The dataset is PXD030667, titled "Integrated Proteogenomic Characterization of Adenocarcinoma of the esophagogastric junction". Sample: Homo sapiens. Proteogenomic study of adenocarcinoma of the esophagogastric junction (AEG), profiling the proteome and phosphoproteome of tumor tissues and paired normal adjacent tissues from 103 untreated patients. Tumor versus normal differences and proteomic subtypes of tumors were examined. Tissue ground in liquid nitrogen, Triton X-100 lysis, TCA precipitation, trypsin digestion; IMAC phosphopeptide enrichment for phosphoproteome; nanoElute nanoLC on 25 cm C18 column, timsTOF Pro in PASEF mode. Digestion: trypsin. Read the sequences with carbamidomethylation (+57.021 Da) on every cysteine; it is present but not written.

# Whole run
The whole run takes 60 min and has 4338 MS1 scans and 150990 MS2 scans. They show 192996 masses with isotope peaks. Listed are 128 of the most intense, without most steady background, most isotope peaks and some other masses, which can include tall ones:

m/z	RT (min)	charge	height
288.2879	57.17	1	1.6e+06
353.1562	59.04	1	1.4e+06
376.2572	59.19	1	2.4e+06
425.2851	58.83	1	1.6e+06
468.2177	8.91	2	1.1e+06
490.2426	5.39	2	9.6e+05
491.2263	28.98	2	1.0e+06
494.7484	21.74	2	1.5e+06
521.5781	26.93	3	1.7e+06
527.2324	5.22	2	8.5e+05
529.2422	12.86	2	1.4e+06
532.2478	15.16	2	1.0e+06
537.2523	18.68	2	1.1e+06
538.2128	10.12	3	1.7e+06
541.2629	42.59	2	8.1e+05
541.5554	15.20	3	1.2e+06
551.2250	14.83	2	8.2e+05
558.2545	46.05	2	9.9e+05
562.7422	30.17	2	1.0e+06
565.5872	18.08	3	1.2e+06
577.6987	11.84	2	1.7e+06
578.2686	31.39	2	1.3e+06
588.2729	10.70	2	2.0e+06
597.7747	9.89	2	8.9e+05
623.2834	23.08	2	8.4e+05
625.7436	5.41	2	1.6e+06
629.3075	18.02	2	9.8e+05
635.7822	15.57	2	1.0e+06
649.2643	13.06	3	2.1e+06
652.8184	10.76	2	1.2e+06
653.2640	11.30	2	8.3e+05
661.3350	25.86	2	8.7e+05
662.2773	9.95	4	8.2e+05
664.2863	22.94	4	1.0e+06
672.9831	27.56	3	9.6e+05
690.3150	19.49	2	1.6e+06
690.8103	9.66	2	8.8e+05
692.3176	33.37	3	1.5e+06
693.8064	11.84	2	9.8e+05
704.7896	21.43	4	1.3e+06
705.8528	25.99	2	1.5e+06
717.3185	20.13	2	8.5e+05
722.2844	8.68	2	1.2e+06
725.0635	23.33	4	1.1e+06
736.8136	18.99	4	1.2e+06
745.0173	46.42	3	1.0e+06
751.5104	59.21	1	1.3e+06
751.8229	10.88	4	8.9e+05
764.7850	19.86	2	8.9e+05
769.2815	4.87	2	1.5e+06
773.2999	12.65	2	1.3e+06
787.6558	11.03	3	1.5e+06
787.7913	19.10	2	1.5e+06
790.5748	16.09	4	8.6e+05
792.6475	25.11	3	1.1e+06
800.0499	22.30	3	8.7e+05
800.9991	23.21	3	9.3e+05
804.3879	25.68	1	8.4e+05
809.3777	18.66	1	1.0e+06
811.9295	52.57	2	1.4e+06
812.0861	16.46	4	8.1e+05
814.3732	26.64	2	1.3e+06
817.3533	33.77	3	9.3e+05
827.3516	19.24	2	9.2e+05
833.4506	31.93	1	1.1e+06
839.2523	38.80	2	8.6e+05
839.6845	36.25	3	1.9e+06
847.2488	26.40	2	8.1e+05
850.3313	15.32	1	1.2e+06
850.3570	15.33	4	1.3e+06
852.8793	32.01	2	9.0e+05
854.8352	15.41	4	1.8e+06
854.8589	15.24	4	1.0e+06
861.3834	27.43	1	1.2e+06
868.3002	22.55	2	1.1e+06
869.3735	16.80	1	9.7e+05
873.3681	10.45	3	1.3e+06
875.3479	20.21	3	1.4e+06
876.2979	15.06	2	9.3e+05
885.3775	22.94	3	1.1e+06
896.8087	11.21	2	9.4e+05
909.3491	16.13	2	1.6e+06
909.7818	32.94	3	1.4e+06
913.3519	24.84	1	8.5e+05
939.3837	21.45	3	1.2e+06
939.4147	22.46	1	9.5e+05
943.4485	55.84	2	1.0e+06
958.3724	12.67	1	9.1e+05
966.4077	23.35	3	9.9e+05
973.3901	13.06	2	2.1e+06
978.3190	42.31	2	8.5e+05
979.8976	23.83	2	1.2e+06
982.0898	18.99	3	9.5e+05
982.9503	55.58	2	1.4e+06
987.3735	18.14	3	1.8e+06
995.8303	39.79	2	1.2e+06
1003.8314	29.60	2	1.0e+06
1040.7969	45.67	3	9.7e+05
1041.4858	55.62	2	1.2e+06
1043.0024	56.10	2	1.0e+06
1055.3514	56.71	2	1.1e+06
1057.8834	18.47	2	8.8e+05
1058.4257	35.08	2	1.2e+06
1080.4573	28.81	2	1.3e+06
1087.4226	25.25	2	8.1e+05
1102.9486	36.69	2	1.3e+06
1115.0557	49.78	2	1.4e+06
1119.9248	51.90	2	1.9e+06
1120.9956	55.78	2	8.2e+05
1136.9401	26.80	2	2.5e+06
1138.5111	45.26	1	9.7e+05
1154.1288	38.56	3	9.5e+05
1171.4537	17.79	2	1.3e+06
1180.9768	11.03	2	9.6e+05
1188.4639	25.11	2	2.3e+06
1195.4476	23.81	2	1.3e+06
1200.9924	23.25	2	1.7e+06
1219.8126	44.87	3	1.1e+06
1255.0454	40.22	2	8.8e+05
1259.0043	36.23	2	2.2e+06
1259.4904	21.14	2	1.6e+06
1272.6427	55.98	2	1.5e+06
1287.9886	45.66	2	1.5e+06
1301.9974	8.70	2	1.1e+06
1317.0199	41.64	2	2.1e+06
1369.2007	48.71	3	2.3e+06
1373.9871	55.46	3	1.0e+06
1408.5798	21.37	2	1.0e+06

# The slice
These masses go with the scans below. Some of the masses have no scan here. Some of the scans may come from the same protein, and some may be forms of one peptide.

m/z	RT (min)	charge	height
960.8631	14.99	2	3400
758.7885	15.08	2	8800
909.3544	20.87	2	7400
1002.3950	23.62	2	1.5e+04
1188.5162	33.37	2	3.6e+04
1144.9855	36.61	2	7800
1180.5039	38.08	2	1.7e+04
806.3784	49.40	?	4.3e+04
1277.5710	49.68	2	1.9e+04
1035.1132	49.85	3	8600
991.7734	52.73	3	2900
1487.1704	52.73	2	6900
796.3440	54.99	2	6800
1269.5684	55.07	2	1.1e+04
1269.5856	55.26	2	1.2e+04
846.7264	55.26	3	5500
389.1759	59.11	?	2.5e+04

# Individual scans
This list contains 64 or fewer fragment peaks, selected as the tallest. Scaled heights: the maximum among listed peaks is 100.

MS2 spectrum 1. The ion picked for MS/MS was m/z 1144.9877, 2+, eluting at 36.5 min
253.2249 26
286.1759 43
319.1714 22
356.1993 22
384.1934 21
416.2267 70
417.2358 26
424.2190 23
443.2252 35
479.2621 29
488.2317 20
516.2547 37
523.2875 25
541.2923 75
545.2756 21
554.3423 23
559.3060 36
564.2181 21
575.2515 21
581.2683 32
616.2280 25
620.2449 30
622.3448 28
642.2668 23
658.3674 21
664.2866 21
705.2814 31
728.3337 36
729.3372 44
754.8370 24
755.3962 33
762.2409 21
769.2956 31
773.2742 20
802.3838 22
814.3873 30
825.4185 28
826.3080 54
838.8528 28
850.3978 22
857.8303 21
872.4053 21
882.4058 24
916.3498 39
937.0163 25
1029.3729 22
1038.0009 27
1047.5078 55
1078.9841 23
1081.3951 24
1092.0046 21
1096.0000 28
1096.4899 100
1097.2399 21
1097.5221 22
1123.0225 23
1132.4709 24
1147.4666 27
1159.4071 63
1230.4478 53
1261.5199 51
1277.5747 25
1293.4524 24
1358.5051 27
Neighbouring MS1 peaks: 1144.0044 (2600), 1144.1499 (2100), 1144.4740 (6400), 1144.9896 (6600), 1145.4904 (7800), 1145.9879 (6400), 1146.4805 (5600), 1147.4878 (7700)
Best candidate: VSVVSSVDSAQASDMGGES[Phospho]PGSR, 0.90
Protein: Lipopolysaccharide-responsive and beige-like anchor protein (LRBA, P50851)
What each peak is:
286.1759 → b3
319.1714 → y3
416.2267 → y4
541.2923 → b6-H2O
559.3060 → b6
658.3674 → b7
728.3337 → y8-H3PO4
755.3962 → b8-H2O
769.2956 → y7
826.3080 → y8
1096.0000 → precursor-H3PO4++
1132.4709 → y12-H3PO4
1159.4071 → y11
1230.4478 → y12
1358.5051 → y13

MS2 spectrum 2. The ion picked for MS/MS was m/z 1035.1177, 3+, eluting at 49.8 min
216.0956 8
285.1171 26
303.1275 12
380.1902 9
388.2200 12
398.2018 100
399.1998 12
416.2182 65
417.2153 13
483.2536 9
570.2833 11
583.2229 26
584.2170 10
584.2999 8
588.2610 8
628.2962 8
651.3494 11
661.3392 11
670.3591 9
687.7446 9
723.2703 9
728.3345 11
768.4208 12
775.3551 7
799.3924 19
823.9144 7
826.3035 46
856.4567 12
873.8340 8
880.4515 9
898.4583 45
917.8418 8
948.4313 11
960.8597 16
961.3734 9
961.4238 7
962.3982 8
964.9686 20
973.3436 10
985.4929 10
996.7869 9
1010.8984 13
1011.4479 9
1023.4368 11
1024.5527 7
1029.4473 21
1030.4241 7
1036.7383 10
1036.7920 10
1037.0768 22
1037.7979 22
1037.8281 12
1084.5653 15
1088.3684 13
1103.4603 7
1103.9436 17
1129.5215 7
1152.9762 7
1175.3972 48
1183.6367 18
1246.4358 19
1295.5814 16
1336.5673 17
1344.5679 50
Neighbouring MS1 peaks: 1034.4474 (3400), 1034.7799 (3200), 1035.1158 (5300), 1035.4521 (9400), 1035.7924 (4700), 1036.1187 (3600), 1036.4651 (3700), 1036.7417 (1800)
Best candidate: NTSIPTNAVSVVSSVDSAQASDM[Oxidation]GGES[Phospho]PGSR, 0.95
Protein: Lipopolysaccharide-responsive and beige-like anchor protein (LRBA, P50851)
What each peak is:
216.0956 → b2
285.1171 → b3-H2O
303.1275 → b3
388.2200 → a4
398.2018 → b4-H2O
399.1998 → y4-NH3
416.2182 → b4
483.2536 → int(PTNAV)
570.2833 → int(PTNAVS)
583.2229 → y5
687.7446 → y13++
723.2703 → y14++
728.3345 → y8-H3PO4
799.3924 → b8
826.3035 → y8
873.8340 → y17++
880.4515 → b9-H2O
898.4583 → b9
960.8597 → y19++
961.4238 → y20-H3PO4++
973.3436 → y9
985.4929 → b10
1029.4473 → precursor-NH3+++
1084.5653 → b11
1088.3684 → y10
1103.4603 → y22++
1152.9762 → y23++
1175.3972 → y11
1183.6367 → b12
1246.4358 → y12
1295.5814 → y27-H3PO4++
1344.5679 → y27++

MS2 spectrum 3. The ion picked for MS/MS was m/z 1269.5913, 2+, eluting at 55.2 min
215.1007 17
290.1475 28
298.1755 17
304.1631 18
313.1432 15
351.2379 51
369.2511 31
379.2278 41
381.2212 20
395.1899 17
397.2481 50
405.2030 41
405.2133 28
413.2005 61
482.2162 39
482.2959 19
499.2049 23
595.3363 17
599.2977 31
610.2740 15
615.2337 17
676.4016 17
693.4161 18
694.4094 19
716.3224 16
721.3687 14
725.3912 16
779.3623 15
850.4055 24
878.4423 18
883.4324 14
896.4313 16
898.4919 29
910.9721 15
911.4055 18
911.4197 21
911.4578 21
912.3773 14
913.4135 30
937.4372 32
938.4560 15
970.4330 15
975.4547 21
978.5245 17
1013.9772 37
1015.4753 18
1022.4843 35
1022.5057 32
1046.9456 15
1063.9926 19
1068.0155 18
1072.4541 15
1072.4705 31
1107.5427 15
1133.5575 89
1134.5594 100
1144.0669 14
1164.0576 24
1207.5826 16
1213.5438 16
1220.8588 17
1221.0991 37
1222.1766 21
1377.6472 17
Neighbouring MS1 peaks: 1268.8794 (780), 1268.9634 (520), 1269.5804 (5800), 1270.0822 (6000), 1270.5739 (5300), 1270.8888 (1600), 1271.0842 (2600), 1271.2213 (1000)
Best candidate: LPSVPTVDSVS[Phospho]QDPVSNMSITER, 0.50; or LPSVPTVDS[Phospho]VSQDPVSNMSITER, 0.35
Protein: Lipopolysaccharide-responsive and beige-like anchor protein (LRBA, P50851)
What each peak is, taking the likeliest candidate:
298.1755 → b3
304.1631 → y2
369.2511 → a4
379.2278 → b4-H2O
397.2481 → b4
405.2133 → y3
413.2005 → int(PTVD)
595.3363 → b6
599.2977 → int(PTVDSV)
676.4016 → b7-H2O
694.4094 → b7
850.4055 → y7
937.4372 → y8
1022.4843 → y19-H3PO4++
1133.5575 → y10
1134.5594 → y10 iso1
1164.0576 → y22-H3PO4++

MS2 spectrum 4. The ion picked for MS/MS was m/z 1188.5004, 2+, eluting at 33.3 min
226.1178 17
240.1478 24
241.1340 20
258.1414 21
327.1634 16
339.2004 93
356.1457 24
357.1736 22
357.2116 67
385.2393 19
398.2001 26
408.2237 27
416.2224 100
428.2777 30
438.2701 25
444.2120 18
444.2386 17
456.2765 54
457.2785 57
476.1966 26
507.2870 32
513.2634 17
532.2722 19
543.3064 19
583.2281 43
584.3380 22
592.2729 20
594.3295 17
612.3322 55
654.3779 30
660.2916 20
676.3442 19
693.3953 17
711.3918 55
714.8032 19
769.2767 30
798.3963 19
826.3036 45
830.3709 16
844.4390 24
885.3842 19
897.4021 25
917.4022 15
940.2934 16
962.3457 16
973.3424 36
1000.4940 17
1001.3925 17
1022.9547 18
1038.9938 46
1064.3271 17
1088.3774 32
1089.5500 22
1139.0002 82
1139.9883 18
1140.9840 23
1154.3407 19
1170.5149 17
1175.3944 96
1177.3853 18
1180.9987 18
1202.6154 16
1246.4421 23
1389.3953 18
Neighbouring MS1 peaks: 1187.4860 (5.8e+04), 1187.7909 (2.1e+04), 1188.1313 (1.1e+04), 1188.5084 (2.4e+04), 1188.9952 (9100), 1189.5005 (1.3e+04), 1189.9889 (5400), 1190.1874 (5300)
Against scan 2, the neutral mass is about 727.35 Da lighter. The peaks in common include that scan's y5, y8, y9, y10, y11 and y12. Shifted by that mass: scan 2's b10 to 258.1414 (b3 here), b11 to 357.2116 (b4 here).
Best candidate: AVSVVSSVDSAQASDM[Oxidation]GGES[Phospho]PGSR, 0.98
Protein: Lipopolysaccharide-responsive and beige-like anchor protein (LRBA, P50851)
What each peak is:
258.1414 → b3
339.2004 → b4-H2O
357.2116 → b4
385.2393 → int(VSVV)
416.2224 → y4
438.2701 → b5-H2O
456.2765 → b5
543.3064 → b6
583.2281 → y5
612.3322 → b7-H2O
711.3918 → b8-H2O
769.2767 → y7
826.3036 → y8
844.4390 → b9
973.3424 → y9
1001.3925 → y20-H2O++
1088.3774 → y10
1175.3944 → y11
1246.4421 → y12

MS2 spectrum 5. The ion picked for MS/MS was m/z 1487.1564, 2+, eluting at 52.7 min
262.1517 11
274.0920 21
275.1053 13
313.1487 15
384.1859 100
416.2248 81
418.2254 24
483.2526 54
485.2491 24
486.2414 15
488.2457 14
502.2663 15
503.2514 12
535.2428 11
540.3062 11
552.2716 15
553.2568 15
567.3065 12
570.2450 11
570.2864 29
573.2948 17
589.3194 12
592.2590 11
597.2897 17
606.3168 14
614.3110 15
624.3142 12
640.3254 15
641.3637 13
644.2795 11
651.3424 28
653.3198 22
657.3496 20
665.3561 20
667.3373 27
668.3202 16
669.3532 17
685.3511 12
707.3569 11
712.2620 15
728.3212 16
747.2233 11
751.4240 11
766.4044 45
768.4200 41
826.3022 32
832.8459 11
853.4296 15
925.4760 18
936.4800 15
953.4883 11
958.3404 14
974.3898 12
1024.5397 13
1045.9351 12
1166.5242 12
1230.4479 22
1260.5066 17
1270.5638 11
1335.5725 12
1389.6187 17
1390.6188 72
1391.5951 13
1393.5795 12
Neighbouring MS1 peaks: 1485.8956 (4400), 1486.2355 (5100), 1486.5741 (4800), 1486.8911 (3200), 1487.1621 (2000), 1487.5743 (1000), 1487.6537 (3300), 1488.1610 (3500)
Compared with scan 1, this peptide measures about 684.34 Da heavier. The peaks in common include scan 1's y4, y8 and y12.
Best candidate: TSIPTNAVSVVSSVDSAQASDMGGES[Phospho]PGSR, 0.90
Protein: Lipopolysaccharide-responsive and beige-like anchor protein (LRBA, P50851)
What each peak is:
262.1517 → y2
313.1487 → int(PTN)
384.1859 → int(PTNA)
416.2248 → y4
483.2526 → int(PTNAV)
485.2491 → y5-H3PO4
570.2864 → int(PTNAVS)
597.2897 → b6-NH3
614.3110 → b6
667.3373 → b7-H2O
668.3202 → b7-NH3
685.3511 → b7
712.2620 → y6
728.3212 → y8-H3PO4
766.4044 → b8-H2O
826.3022 → y8
853.4296 → b9-H2O
953.4883 → b10-NH3
974.3898 → y10-H3PO4
1230.4479 → y12
1260.5066 → y13-H3PO4

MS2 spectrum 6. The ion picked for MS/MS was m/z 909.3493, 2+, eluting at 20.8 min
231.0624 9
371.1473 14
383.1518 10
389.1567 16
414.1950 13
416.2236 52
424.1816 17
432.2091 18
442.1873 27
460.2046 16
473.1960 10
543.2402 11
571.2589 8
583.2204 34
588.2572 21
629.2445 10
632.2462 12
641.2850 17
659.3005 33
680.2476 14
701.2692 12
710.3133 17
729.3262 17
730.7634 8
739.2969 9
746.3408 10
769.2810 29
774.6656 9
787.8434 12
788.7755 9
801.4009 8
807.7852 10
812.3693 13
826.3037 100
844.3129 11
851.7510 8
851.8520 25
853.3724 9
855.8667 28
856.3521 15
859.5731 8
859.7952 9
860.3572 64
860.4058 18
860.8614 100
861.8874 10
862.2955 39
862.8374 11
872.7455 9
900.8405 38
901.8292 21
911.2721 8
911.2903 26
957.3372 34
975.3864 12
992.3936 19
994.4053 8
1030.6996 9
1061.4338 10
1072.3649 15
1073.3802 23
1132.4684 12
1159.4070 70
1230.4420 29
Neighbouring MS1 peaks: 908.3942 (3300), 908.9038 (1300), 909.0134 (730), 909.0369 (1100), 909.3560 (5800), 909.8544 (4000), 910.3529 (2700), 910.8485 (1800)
Against scan 1, this peptide measures about 471.28 Da lighter. Recurring here: that scan's y4, y7, y8, y11 and y12.
Best candidate: SVDSAQASDMGGES[Phospho]PGSR, 0.98
Protein: Lipopolysaccharide-responsive and beige-like anchor protein (LRBA, P50851)
What each peak is:
371.1473 → b4-H2O
416.2236 → y4
432.2091 → a5
442.1873 → b5-H2O
460.2046 → b5
583.2204 → y5
588.2572 → b6
641.2850 → b7-H2O
659.3005 → b7
746.3408 → b8
769.2810 → y7
807.7852 → y16-NH3++
826.3037 → y8
844.3129 → b9-NH3
860.3572 → precursor-H3PO4++
860.8614 → precursor-H3PO4++ iso1
900.8405 → precursor-NH3++
957.3372 → y9
975.3864 → b10-NH3
992.3936 → b10
1061.4338 → y11-H3PO4
1072.3649 → y10
1132.4684 → y12-H3PO4
1159.4070 → y11
1230.4420 → y12

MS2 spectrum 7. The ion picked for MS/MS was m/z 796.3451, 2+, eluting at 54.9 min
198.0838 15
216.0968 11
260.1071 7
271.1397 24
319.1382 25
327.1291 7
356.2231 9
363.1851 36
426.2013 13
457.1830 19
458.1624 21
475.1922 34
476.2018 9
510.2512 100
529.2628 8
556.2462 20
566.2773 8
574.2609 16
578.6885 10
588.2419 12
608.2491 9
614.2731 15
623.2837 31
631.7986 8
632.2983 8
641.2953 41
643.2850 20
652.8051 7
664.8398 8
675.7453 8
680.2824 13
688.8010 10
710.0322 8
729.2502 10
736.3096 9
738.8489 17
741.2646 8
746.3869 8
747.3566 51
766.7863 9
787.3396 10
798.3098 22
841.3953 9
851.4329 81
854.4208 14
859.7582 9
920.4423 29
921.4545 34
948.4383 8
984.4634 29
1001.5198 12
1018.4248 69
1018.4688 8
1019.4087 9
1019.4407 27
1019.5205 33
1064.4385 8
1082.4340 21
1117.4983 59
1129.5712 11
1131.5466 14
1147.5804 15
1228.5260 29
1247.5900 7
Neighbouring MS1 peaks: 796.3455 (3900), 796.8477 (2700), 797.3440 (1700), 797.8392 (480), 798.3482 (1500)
Best candidate: GSAMQVS[Phospho]PLMFTDK, 0.99
Protein: Lipopolysaccharide-responsive and beige-like anchor protein (LRBA, P50851)
What each peak is:
198.0838 → b3-H2O
216.0968 → b3
260.1071 → int(MQ)
363.1851 → y3
457.1830 → b5-H2O
458.1624 → b5-NH3
475.1922 → b5
510.2512 → y4
556.2462 → b6-H2O
574.2609 → b6
614.2731 → y10-H2O++
623.2837 → y10++
641.2953 → y5
643.2850 → b7-H3PO4
680.2824 → y11-NH3++
688.8010 → y11++
741.2646 → b7
747.3566 → precursor-H3PO4++
787.3396 → precursor-H2O++
851.4329 → y7
920.4423 → y8-H3PO4
984.4634 → b10-H3PO4
1018.4248 → y8
1019.5205 → y9-H3PO4
1064.4385 → b10-H2O
1082.4340 → b10
1117.4983 → y9
1131.5466 → b11-H3PO4
1147.5804 → y10-H3PO4
1228.5260 → y10-NH3

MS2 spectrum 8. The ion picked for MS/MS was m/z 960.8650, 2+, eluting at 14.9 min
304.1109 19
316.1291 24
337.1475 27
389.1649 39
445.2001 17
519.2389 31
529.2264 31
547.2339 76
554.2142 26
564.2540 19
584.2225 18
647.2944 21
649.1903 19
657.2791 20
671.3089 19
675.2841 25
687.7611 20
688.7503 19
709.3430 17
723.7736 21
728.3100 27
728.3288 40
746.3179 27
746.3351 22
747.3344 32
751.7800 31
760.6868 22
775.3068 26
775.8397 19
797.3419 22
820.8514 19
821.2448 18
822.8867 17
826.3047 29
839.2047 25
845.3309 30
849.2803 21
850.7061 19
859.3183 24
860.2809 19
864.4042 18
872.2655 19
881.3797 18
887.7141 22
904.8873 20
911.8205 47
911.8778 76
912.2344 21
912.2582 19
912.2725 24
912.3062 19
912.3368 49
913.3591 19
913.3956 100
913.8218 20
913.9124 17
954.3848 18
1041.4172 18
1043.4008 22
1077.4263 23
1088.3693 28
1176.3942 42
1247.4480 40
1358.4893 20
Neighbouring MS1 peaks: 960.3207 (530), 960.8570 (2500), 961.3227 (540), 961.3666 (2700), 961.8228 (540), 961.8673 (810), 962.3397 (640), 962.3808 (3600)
Relative to scan 4, the neutral mass is about 455.27 Da lighter. Recurring here: that scan's y8 and y10. Shifted by that mass: that scan's b9 to 389.1649 (b4 here).
Best candidate: SSVDSAQASDM[Oxidation]GGES[Phospho]PGSR, 0.75; or SSVDSAQASDM[Oxidation]GGESPGS[Phospho]R, 0.15
Protein: Lipopolysaccharide-responsive and beige-like anchor protein (LRBA, P50851)
What each peak is, taking the likeliest candidate:
389.1649 → b4
519.2389 → a6
529.2264 → b6-H2O
547.2339 → b6
647.2944 → a7
657.2791 → b7-H2O
671.3089 → y7-H3PO4
675.2841 → b7
746.3351 → b8
775.3068 → y16-H3PO4++
826.3047 → y8
911.8778 → precursor-H3PO4++
1088.3693 → y10

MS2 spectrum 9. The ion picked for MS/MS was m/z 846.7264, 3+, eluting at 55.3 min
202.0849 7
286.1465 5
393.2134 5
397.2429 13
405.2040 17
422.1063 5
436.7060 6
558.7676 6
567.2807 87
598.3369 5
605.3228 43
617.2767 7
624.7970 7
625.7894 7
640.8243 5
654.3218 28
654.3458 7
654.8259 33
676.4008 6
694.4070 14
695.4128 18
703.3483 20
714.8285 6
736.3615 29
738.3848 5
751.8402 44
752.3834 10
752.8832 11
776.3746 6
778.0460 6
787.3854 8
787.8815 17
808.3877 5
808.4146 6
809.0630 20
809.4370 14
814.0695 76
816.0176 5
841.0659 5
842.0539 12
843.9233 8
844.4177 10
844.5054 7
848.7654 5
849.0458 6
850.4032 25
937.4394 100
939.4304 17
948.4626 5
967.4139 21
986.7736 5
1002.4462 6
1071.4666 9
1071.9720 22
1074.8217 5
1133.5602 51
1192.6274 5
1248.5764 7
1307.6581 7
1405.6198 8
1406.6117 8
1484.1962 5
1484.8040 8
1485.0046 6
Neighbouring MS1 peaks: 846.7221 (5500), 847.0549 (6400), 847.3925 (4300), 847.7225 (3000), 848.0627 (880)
Best candidate: LPSVPTVDSVS[Phospho]QDPVSNMSITER, 0.55; or LPSVPTVDS[Phospho]VSQDPVSNMSITER, 0.35
Protein: Lipopolysaccharide-responsive and beige-like anchor protein (LRBA, P50851)
What each peak is, taking the likeliest candidate:
286.1465 → y2-H2O
397.2429 → b4
405.2040 → y3
558.7676 → y10-NH3++
567.2807 → y10++
605.3228 → y5
624.7970 → y11++
676.4008 → b7-H2O
694.4070 → b7
736.3615 → y6
809.4370 → b8
814.0695 → precursor-H3PO4+++
850.4032 → y7
937.4394 → y8
1071.4666 → y19++
1133.5602 → y10
1192.6274 → b12-H3PO4
1248.5764 → y11
1307.6581 → b13-H3PO4
1405.6198 → b13
1406.6117 → b13 iso1

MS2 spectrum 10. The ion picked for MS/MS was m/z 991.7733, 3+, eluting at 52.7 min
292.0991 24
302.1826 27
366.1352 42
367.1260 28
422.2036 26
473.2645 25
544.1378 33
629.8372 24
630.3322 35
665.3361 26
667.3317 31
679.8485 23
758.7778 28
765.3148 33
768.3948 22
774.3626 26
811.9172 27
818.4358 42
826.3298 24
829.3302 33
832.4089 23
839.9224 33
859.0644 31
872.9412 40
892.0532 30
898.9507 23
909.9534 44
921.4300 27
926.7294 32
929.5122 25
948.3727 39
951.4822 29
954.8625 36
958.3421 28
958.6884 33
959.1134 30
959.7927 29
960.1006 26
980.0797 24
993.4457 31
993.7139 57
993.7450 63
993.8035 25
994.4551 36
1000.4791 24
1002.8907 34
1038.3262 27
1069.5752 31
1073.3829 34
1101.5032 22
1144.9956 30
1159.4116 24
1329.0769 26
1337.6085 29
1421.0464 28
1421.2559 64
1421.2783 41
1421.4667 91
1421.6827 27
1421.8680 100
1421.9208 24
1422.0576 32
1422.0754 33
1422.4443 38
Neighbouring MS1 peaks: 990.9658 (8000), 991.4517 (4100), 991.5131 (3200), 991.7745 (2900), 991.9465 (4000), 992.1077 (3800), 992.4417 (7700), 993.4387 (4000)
Best candidate: TSIPTNAVSVVSSVDSAQASDMGGES[Phospho]PGSR, 0.20; or ASMSEFLESEDGEVEQQRTYSSGHNR, 0.15; or TSIPTNAVSVVSSVDSAQAS[Phospho]DMGGESPGSR, 0.05
Protein: Lipopolysaccharide-responsive and beige-like anchor protein (LRBA, P50851), if the peptide is right
What each peak is, taking the likeliest candidate:
667.3317 → b7-H2O
758.7778 → y15++
959.1134 → precursor-H3PO4+++
1069.5752 → b11
1144.9956 → y23++
1159.4116 → y11

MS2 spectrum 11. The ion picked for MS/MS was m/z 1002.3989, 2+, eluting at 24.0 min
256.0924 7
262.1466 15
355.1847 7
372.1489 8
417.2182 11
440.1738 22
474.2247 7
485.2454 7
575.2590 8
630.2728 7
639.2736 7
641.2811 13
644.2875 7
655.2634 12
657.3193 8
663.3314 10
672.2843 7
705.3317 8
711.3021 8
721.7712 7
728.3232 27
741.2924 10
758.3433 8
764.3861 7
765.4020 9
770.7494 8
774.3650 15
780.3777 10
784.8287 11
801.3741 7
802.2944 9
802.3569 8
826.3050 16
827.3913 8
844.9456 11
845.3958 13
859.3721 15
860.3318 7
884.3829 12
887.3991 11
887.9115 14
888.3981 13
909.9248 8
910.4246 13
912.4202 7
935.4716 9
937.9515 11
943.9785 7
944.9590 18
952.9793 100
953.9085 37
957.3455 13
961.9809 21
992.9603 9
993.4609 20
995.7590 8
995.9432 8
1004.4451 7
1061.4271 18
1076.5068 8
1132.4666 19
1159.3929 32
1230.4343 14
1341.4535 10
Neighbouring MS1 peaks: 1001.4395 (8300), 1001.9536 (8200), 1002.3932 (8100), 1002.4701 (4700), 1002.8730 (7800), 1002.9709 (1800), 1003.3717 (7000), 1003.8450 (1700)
Compared with scan 6, the neutral mass is about 186.10 Da heavier. Shared peaks include scan 6's y8, y9, y11 and y12. Moved by the same mass: that scan's b6 to 774.3650 (b8 here), b7 to 845.3958 (b9 here).
Best candidate: VSSVDSAQASDMGGES[Phospho]PGSR, 0.70; or VSSVDSAQASDMGGESPGS[Phospho]R, 0.20
Protein: Lipopolysaccharide-responsive and beige-like anchor protein (LRBA, P50851)
What each peak is, taking the likeliest candidate:
262.1466 → y2
485.2454 → y5-H3PO4
575.2590 → b6
728.3232 → y8-H3PO4
774.3650 → b8
826.3050 → y8
827.3913 → b9-H2O
845.3958 → b9
859.3721 → y9-H3PO4
957.3455 → y9
1061.4271 → y11-H3PO4
1132.4666 → y12-H3PO4
1159.3929 → y11
1230.4343 → y12
1341.4535 → y13-NH3

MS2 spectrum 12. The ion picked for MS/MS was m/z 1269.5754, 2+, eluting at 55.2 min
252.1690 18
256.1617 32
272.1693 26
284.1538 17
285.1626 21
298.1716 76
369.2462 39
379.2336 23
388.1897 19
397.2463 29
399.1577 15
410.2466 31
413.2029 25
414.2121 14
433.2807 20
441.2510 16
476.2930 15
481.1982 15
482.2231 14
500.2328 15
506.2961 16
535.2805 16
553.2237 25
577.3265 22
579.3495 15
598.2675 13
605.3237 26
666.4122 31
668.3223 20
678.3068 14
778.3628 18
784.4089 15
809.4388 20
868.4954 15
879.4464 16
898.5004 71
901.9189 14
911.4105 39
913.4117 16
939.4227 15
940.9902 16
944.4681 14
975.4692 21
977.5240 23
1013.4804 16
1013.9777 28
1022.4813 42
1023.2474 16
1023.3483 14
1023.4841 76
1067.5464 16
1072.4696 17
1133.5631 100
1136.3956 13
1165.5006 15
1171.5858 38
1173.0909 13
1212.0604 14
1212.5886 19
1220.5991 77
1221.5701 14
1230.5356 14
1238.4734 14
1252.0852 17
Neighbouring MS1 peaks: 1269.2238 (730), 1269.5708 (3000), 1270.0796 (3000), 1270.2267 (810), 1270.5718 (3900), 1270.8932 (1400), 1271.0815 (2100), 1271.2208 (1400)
Best candidate: LPSVPTVDSVS[Phospho]QDPVSNMSITER, 0.40; or LPSVPTVDS[Phospho]VSQDPVSNMSITER, 0.20
Protein: Lipopolysaccharide-responsive and beige-like anchor protein (LRBA, P50851), if the peptide is right
What each peak is, taking the likeliest candidate:
298.1716 → b3
369.2462 → a4
379.2336 → b4-H2O
388.1897 → y3-NH3
397.2463 → b4
413.2029 → int(PTVD)
476.2930 → b5-H2O
500.2328 → int(PTVDS)
577.3265 → b6-H2O
605.3237 → y5
809.4388 → b8
977.5240 → b10-H2O
1022.4813 → y19-H3PO4++
1133.5631 → y10
1220.5991 → precursor-H3PO4++

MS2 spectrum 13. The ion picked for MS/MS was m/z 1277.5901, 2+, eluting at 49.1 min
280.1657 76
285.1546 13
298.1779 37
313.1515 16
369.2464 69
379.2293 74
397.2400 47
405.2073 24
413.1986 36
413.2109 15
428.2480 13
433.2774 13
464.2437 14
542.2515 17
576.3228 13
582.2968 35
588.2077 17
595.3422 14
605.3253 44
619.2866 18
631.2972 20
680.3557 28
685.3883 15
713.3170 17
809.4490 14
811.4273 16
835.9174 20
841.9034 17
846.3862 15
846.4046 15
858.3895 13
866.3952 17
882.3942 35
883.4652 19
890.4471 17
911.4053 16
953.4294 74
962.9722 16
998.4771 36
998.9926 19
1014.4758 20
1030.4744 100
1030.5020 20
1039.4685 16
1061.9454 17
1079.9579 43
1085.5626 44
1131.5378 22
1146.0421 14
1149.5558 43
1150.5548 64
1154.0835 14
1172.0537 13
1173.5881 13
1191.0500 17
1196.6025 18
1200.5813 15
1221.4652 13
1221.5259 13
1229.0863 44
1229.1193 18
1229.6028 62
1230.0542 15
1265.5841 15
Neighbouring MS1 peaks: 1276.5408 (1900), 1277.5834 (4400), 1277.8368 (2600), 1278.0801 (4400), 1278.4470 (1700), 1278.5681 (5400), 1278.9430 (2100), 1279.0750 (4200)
Best candidate: LPSVPTVDSVS[Phospho]QDPVSNM[Oxidation]SITER, 0.55; or LPSVPTVDS[Phospho]VSQDPVSNM[Oxidation]SITER, 0.35
Protein: Lipopolysaccharide-responsive and beige-like anchor protein (LRBA, P50851)
What each peak is, taking the likeliest candidate:
280.1657 → b3-H2O
298.1779 → b3
369.2464 → a4
379.2293 → b4-H2O
397.2400 → b4
405.2073 → y3
413.1986 → int(PTVD)
595.3422 → b6
605.3253 → y5
809.4490 → b8
866.3952 → y7
953.4294 → y8
1030.4744 → y19-H3PO4++
1131.5378 → y10-H2O
1149.5558 → y10
1172.0537 → y22-H3PO4++
1200.5813 → y11-CH4SO

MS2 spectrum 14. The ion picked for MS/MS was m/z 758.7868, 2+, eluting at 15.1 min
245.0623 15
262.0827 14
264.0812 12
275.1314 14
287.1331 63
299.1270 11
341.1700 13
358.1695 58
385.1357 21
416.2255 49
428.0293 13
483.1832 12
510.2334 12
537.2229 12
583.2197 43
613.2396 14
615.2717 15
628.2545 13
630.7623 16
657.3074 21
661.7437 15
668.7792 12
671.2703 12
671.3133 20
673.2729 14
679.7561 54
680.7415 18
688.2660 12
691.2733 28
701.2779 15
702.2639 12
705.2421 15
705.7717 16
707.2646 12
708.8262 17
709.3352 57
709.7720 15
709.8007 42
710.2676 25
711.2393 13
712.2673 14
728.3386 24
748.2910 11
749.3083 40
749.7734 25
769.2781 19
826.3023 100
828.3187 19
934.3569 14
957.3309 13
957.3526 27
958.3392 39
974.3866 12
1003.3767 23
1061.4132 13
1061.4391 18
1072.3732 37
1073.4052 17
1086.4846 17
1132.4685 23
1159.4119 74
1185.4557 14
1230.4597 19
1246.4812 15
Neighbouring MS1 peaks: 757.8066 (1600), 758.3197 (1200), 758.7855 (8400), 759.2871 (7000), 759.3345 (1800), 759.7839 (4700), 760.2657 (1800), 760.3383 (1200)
Compared with scan 6, this peptide measures about 301.12 Da lighter. Recurring here: scan 6's y4, y5, y7, y8, y9, y10, y11 and y12. Shifted by that mass: that scan's b6 to 287.1331 (b3 here), b7 to 358.1695 (b4 here), b10 to 691.2733 (b7 here).
Best candidate: SAQASDMGGES[Phospho]PGSR, 0.98
Protein: Lipopolysaccharide-responsive and beige-like anchor protein (LRBA, P50851)
What each peak is:
287.1331 → b3
358.1695 → b4
416.2255 → y4
583.2197 → y5
630.7623 → y13-H3PO4++
671.3133 → y7-H3PO4
673.2729 → b7-H2O
679.7561 → y13++
691.2733 → b7
709.8007 → precursor-H3PO4++
712.2673 → y6
728.3386 → y8-H3PO4
748.2910 → b8
749.7734 → precursor-H2O++
769.2781 → y7
826.3023 → y8
934.3569 → b10
957.3526 → y9
974.3866 → y10-H3PO4
1003.3767 → b11-H3PO4
1061.4391 → y11-H3PO4
1072.3732 → y10
1132.4685 → y12-H3PO4
1159.4119 → y11
1230.4597 → y12

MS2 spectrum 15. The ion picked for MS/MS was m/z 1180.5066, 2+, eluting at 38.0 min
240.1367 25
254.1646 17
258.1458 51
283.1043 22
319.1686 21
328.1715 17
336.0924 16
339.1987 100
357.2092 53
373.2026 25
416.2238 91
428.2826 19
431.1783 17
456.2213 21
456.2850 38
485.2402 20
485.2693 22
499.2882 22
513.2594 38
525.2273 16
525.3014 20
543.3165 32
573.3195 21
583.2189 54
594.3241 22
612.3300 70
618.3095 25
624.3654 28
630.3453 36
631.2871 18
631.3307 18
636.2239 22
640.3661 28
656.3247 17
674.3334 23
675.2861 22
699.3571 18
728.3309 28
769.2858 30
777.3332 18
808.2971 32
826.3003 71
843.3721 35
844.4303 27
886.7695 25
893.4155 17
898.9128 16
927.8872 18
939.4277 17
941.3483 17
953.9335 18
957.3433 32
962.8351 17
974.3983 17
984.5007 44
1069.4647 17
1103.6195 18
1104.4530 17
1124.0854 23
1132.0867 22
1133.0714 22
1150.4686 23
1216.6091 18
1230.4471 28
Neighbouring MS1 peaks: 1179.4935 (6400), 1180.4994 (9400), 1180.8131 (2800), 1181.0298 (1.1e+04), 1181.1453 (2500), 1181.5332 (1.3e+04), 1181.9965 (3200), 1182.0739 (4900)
Against scan 4, the neutral mass is about 15.99 Da lighter. The peaks in common include scan 4's b4, b5, b6, b9, y4, y5, y7 and y8. Shifted by that mass: that scan's y9 to 957.3433, y12 to 1230.4471.
Best candidate: AVSVVSSVDSAQASDMGGES[Phospho]PGSR, 0.98
Protein: Lipopolysaccharide-responsive and beige-like anchor protein (LRBA, P50851)
What each peak is:
240.1367 → b3-H2O
258.1458 → b3
319.1686 → y3
339.1987 → b4-H2O
357.2092 → b4
416.2238 → y4
428.2826 → a5
456.2850 → b5
485.2402 → y5-H3PO4
525.3014 → b6-H2O
543.3165 → b6
583.2189 → y5
612.3300 → b7-H2O
630.3453 → b7
728.3309 → y8-H3PO4
769.2858 → y7
808.2971 → y8-H2O
826.3003 → y8
844.4303 → b9
957.3433 → y9
974.3983 → y10-H3PO4
984.5007 → b11-H2O
1230.4471 → y12

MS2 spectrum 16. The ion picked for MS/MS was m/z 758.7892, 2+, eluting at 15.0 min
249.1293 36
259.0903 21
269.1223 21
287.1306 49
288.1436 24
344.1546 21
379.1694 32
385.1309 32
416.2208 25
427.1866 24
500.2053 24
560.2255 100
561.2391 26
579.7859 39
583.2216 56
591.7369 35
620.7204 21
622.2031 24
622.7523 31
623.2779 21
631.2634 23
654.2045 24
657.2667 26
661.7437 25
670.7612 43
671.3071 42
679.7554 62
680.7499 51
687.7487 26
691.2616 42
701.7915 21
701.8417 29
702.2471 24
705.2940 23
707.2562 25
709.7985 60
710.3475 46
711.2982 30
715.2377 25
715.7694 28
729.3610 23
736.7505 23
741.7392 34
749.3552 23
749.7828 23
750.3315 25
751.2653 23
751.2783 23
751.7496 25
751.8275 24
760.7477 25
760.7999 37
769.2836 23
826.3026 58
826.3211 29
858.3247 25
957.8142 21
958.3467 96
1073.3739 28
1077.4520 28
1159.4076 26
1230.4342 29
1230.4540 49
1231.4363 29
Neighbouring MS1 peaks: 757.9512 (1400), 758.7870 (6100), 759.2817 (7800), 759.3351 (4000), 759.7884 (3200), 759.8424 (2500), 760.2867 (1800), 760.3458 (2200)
Same precursor as scan 14 and at about the same time. Recurring here: scan 14's b7, y4, y5, y7, y8, y11, y12 and y13++.
Best candidate: SAQASDMGGES[Phospho]PGSR, 0.95
Protein: Lipopolysaccharide-responsive and beige-like anchor protein (LRBA, P50851)
What each peak is:
269.1223 → b3-H2O
287.1306 → b3
416.2208 → y4
427.1866 → b5-H2O
560.2255 → b6
583.2216 → y5
670.7612 → y13-H2O++
671.3071 → y7-H3PO4
679.7554 → y13++
691.2616 → b7
709.7985 → precursor-H3PO4++
749.7828 → precursor-H2O++
751.2783 → y7-H2O
769.2836 → y7
826.3026 → y8
1159.4076 → y11
1230.4540 → y12

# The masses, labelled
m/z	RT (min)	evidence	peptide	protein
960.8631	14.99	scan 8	SSVDSAQASDM[Oxidation]GGES[Phospho]PGSR (site uncertain)	LRBA
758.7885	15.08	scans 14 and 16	SAQASDMGGES[Phospho]PGSR	LRBA
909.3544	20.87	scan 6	SVDSAQASDMGGES[Phospho]PGSR	LRBA
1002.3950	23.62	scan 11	VSSVDSAQASDMGGES[Phospho]PGSR (site uncertain)	LRBA
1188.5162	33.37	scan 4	AVSVVSSVDSAQASDM[Oxidation]GGES[Phospho]PGSR	LRBA
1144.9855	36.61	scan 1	VSVVSSVDSAQASDMGGES[Phospho]PGSR	LRBA
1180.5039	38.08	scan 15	AVSVVSSVDSAQASDMGGES[Phospho]PGSR	LRBA
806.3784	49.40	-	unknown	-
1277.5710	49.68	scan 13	LPSVPTVDSVS[Phospho]QDPVSNM[Oxidation]SITER (site uncertain)	LRBA
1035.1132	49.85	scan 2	NTSIPTNAVSVVSSVDSAQASDM[Oxidation]GGES[Phospho]PGSR	LRBA
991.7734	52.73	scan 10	TSIPTNAVSVVSSVDSAQASDMGGES[Phospho]PGSR (only a guess)	LRBA, if the peptide is right
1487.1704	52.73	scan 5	TSIPTNAVSVVSSVDSAQASDMGGES[Phospho]PGSR	LRBA
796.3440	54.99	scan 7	GSAMQVS[Phospho]PLMFTDK	LRBA
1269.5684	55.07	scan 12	LPSVPTVDSVS[Phospho]QDPVSNMSITER (only a guess)	LRBA, if the peptide is right
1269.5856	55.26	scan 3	LPSVPTVDSVS[Phospho]QDPVSNMSITER (site uncertain)	LRBA
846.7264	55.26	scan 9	LPSVPTVDSVS[Phospho]QDPVSNMSITER (site uncertain)	LRBA
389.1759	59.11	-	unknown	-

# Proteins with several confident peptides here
- Scans 1, 2, 3, 4, 5, 6, 7, 8, 9, 11, 13, 14, 15 and 16: 10 peptides of Lipopolysaccharide-responsive and beige-like anchor protein (LRBA, P50851). These scans cover residues 1741-1771, 1777-1799 and 2490-2503 of its 2863 residues. Scans 10 and 12 may belong here too.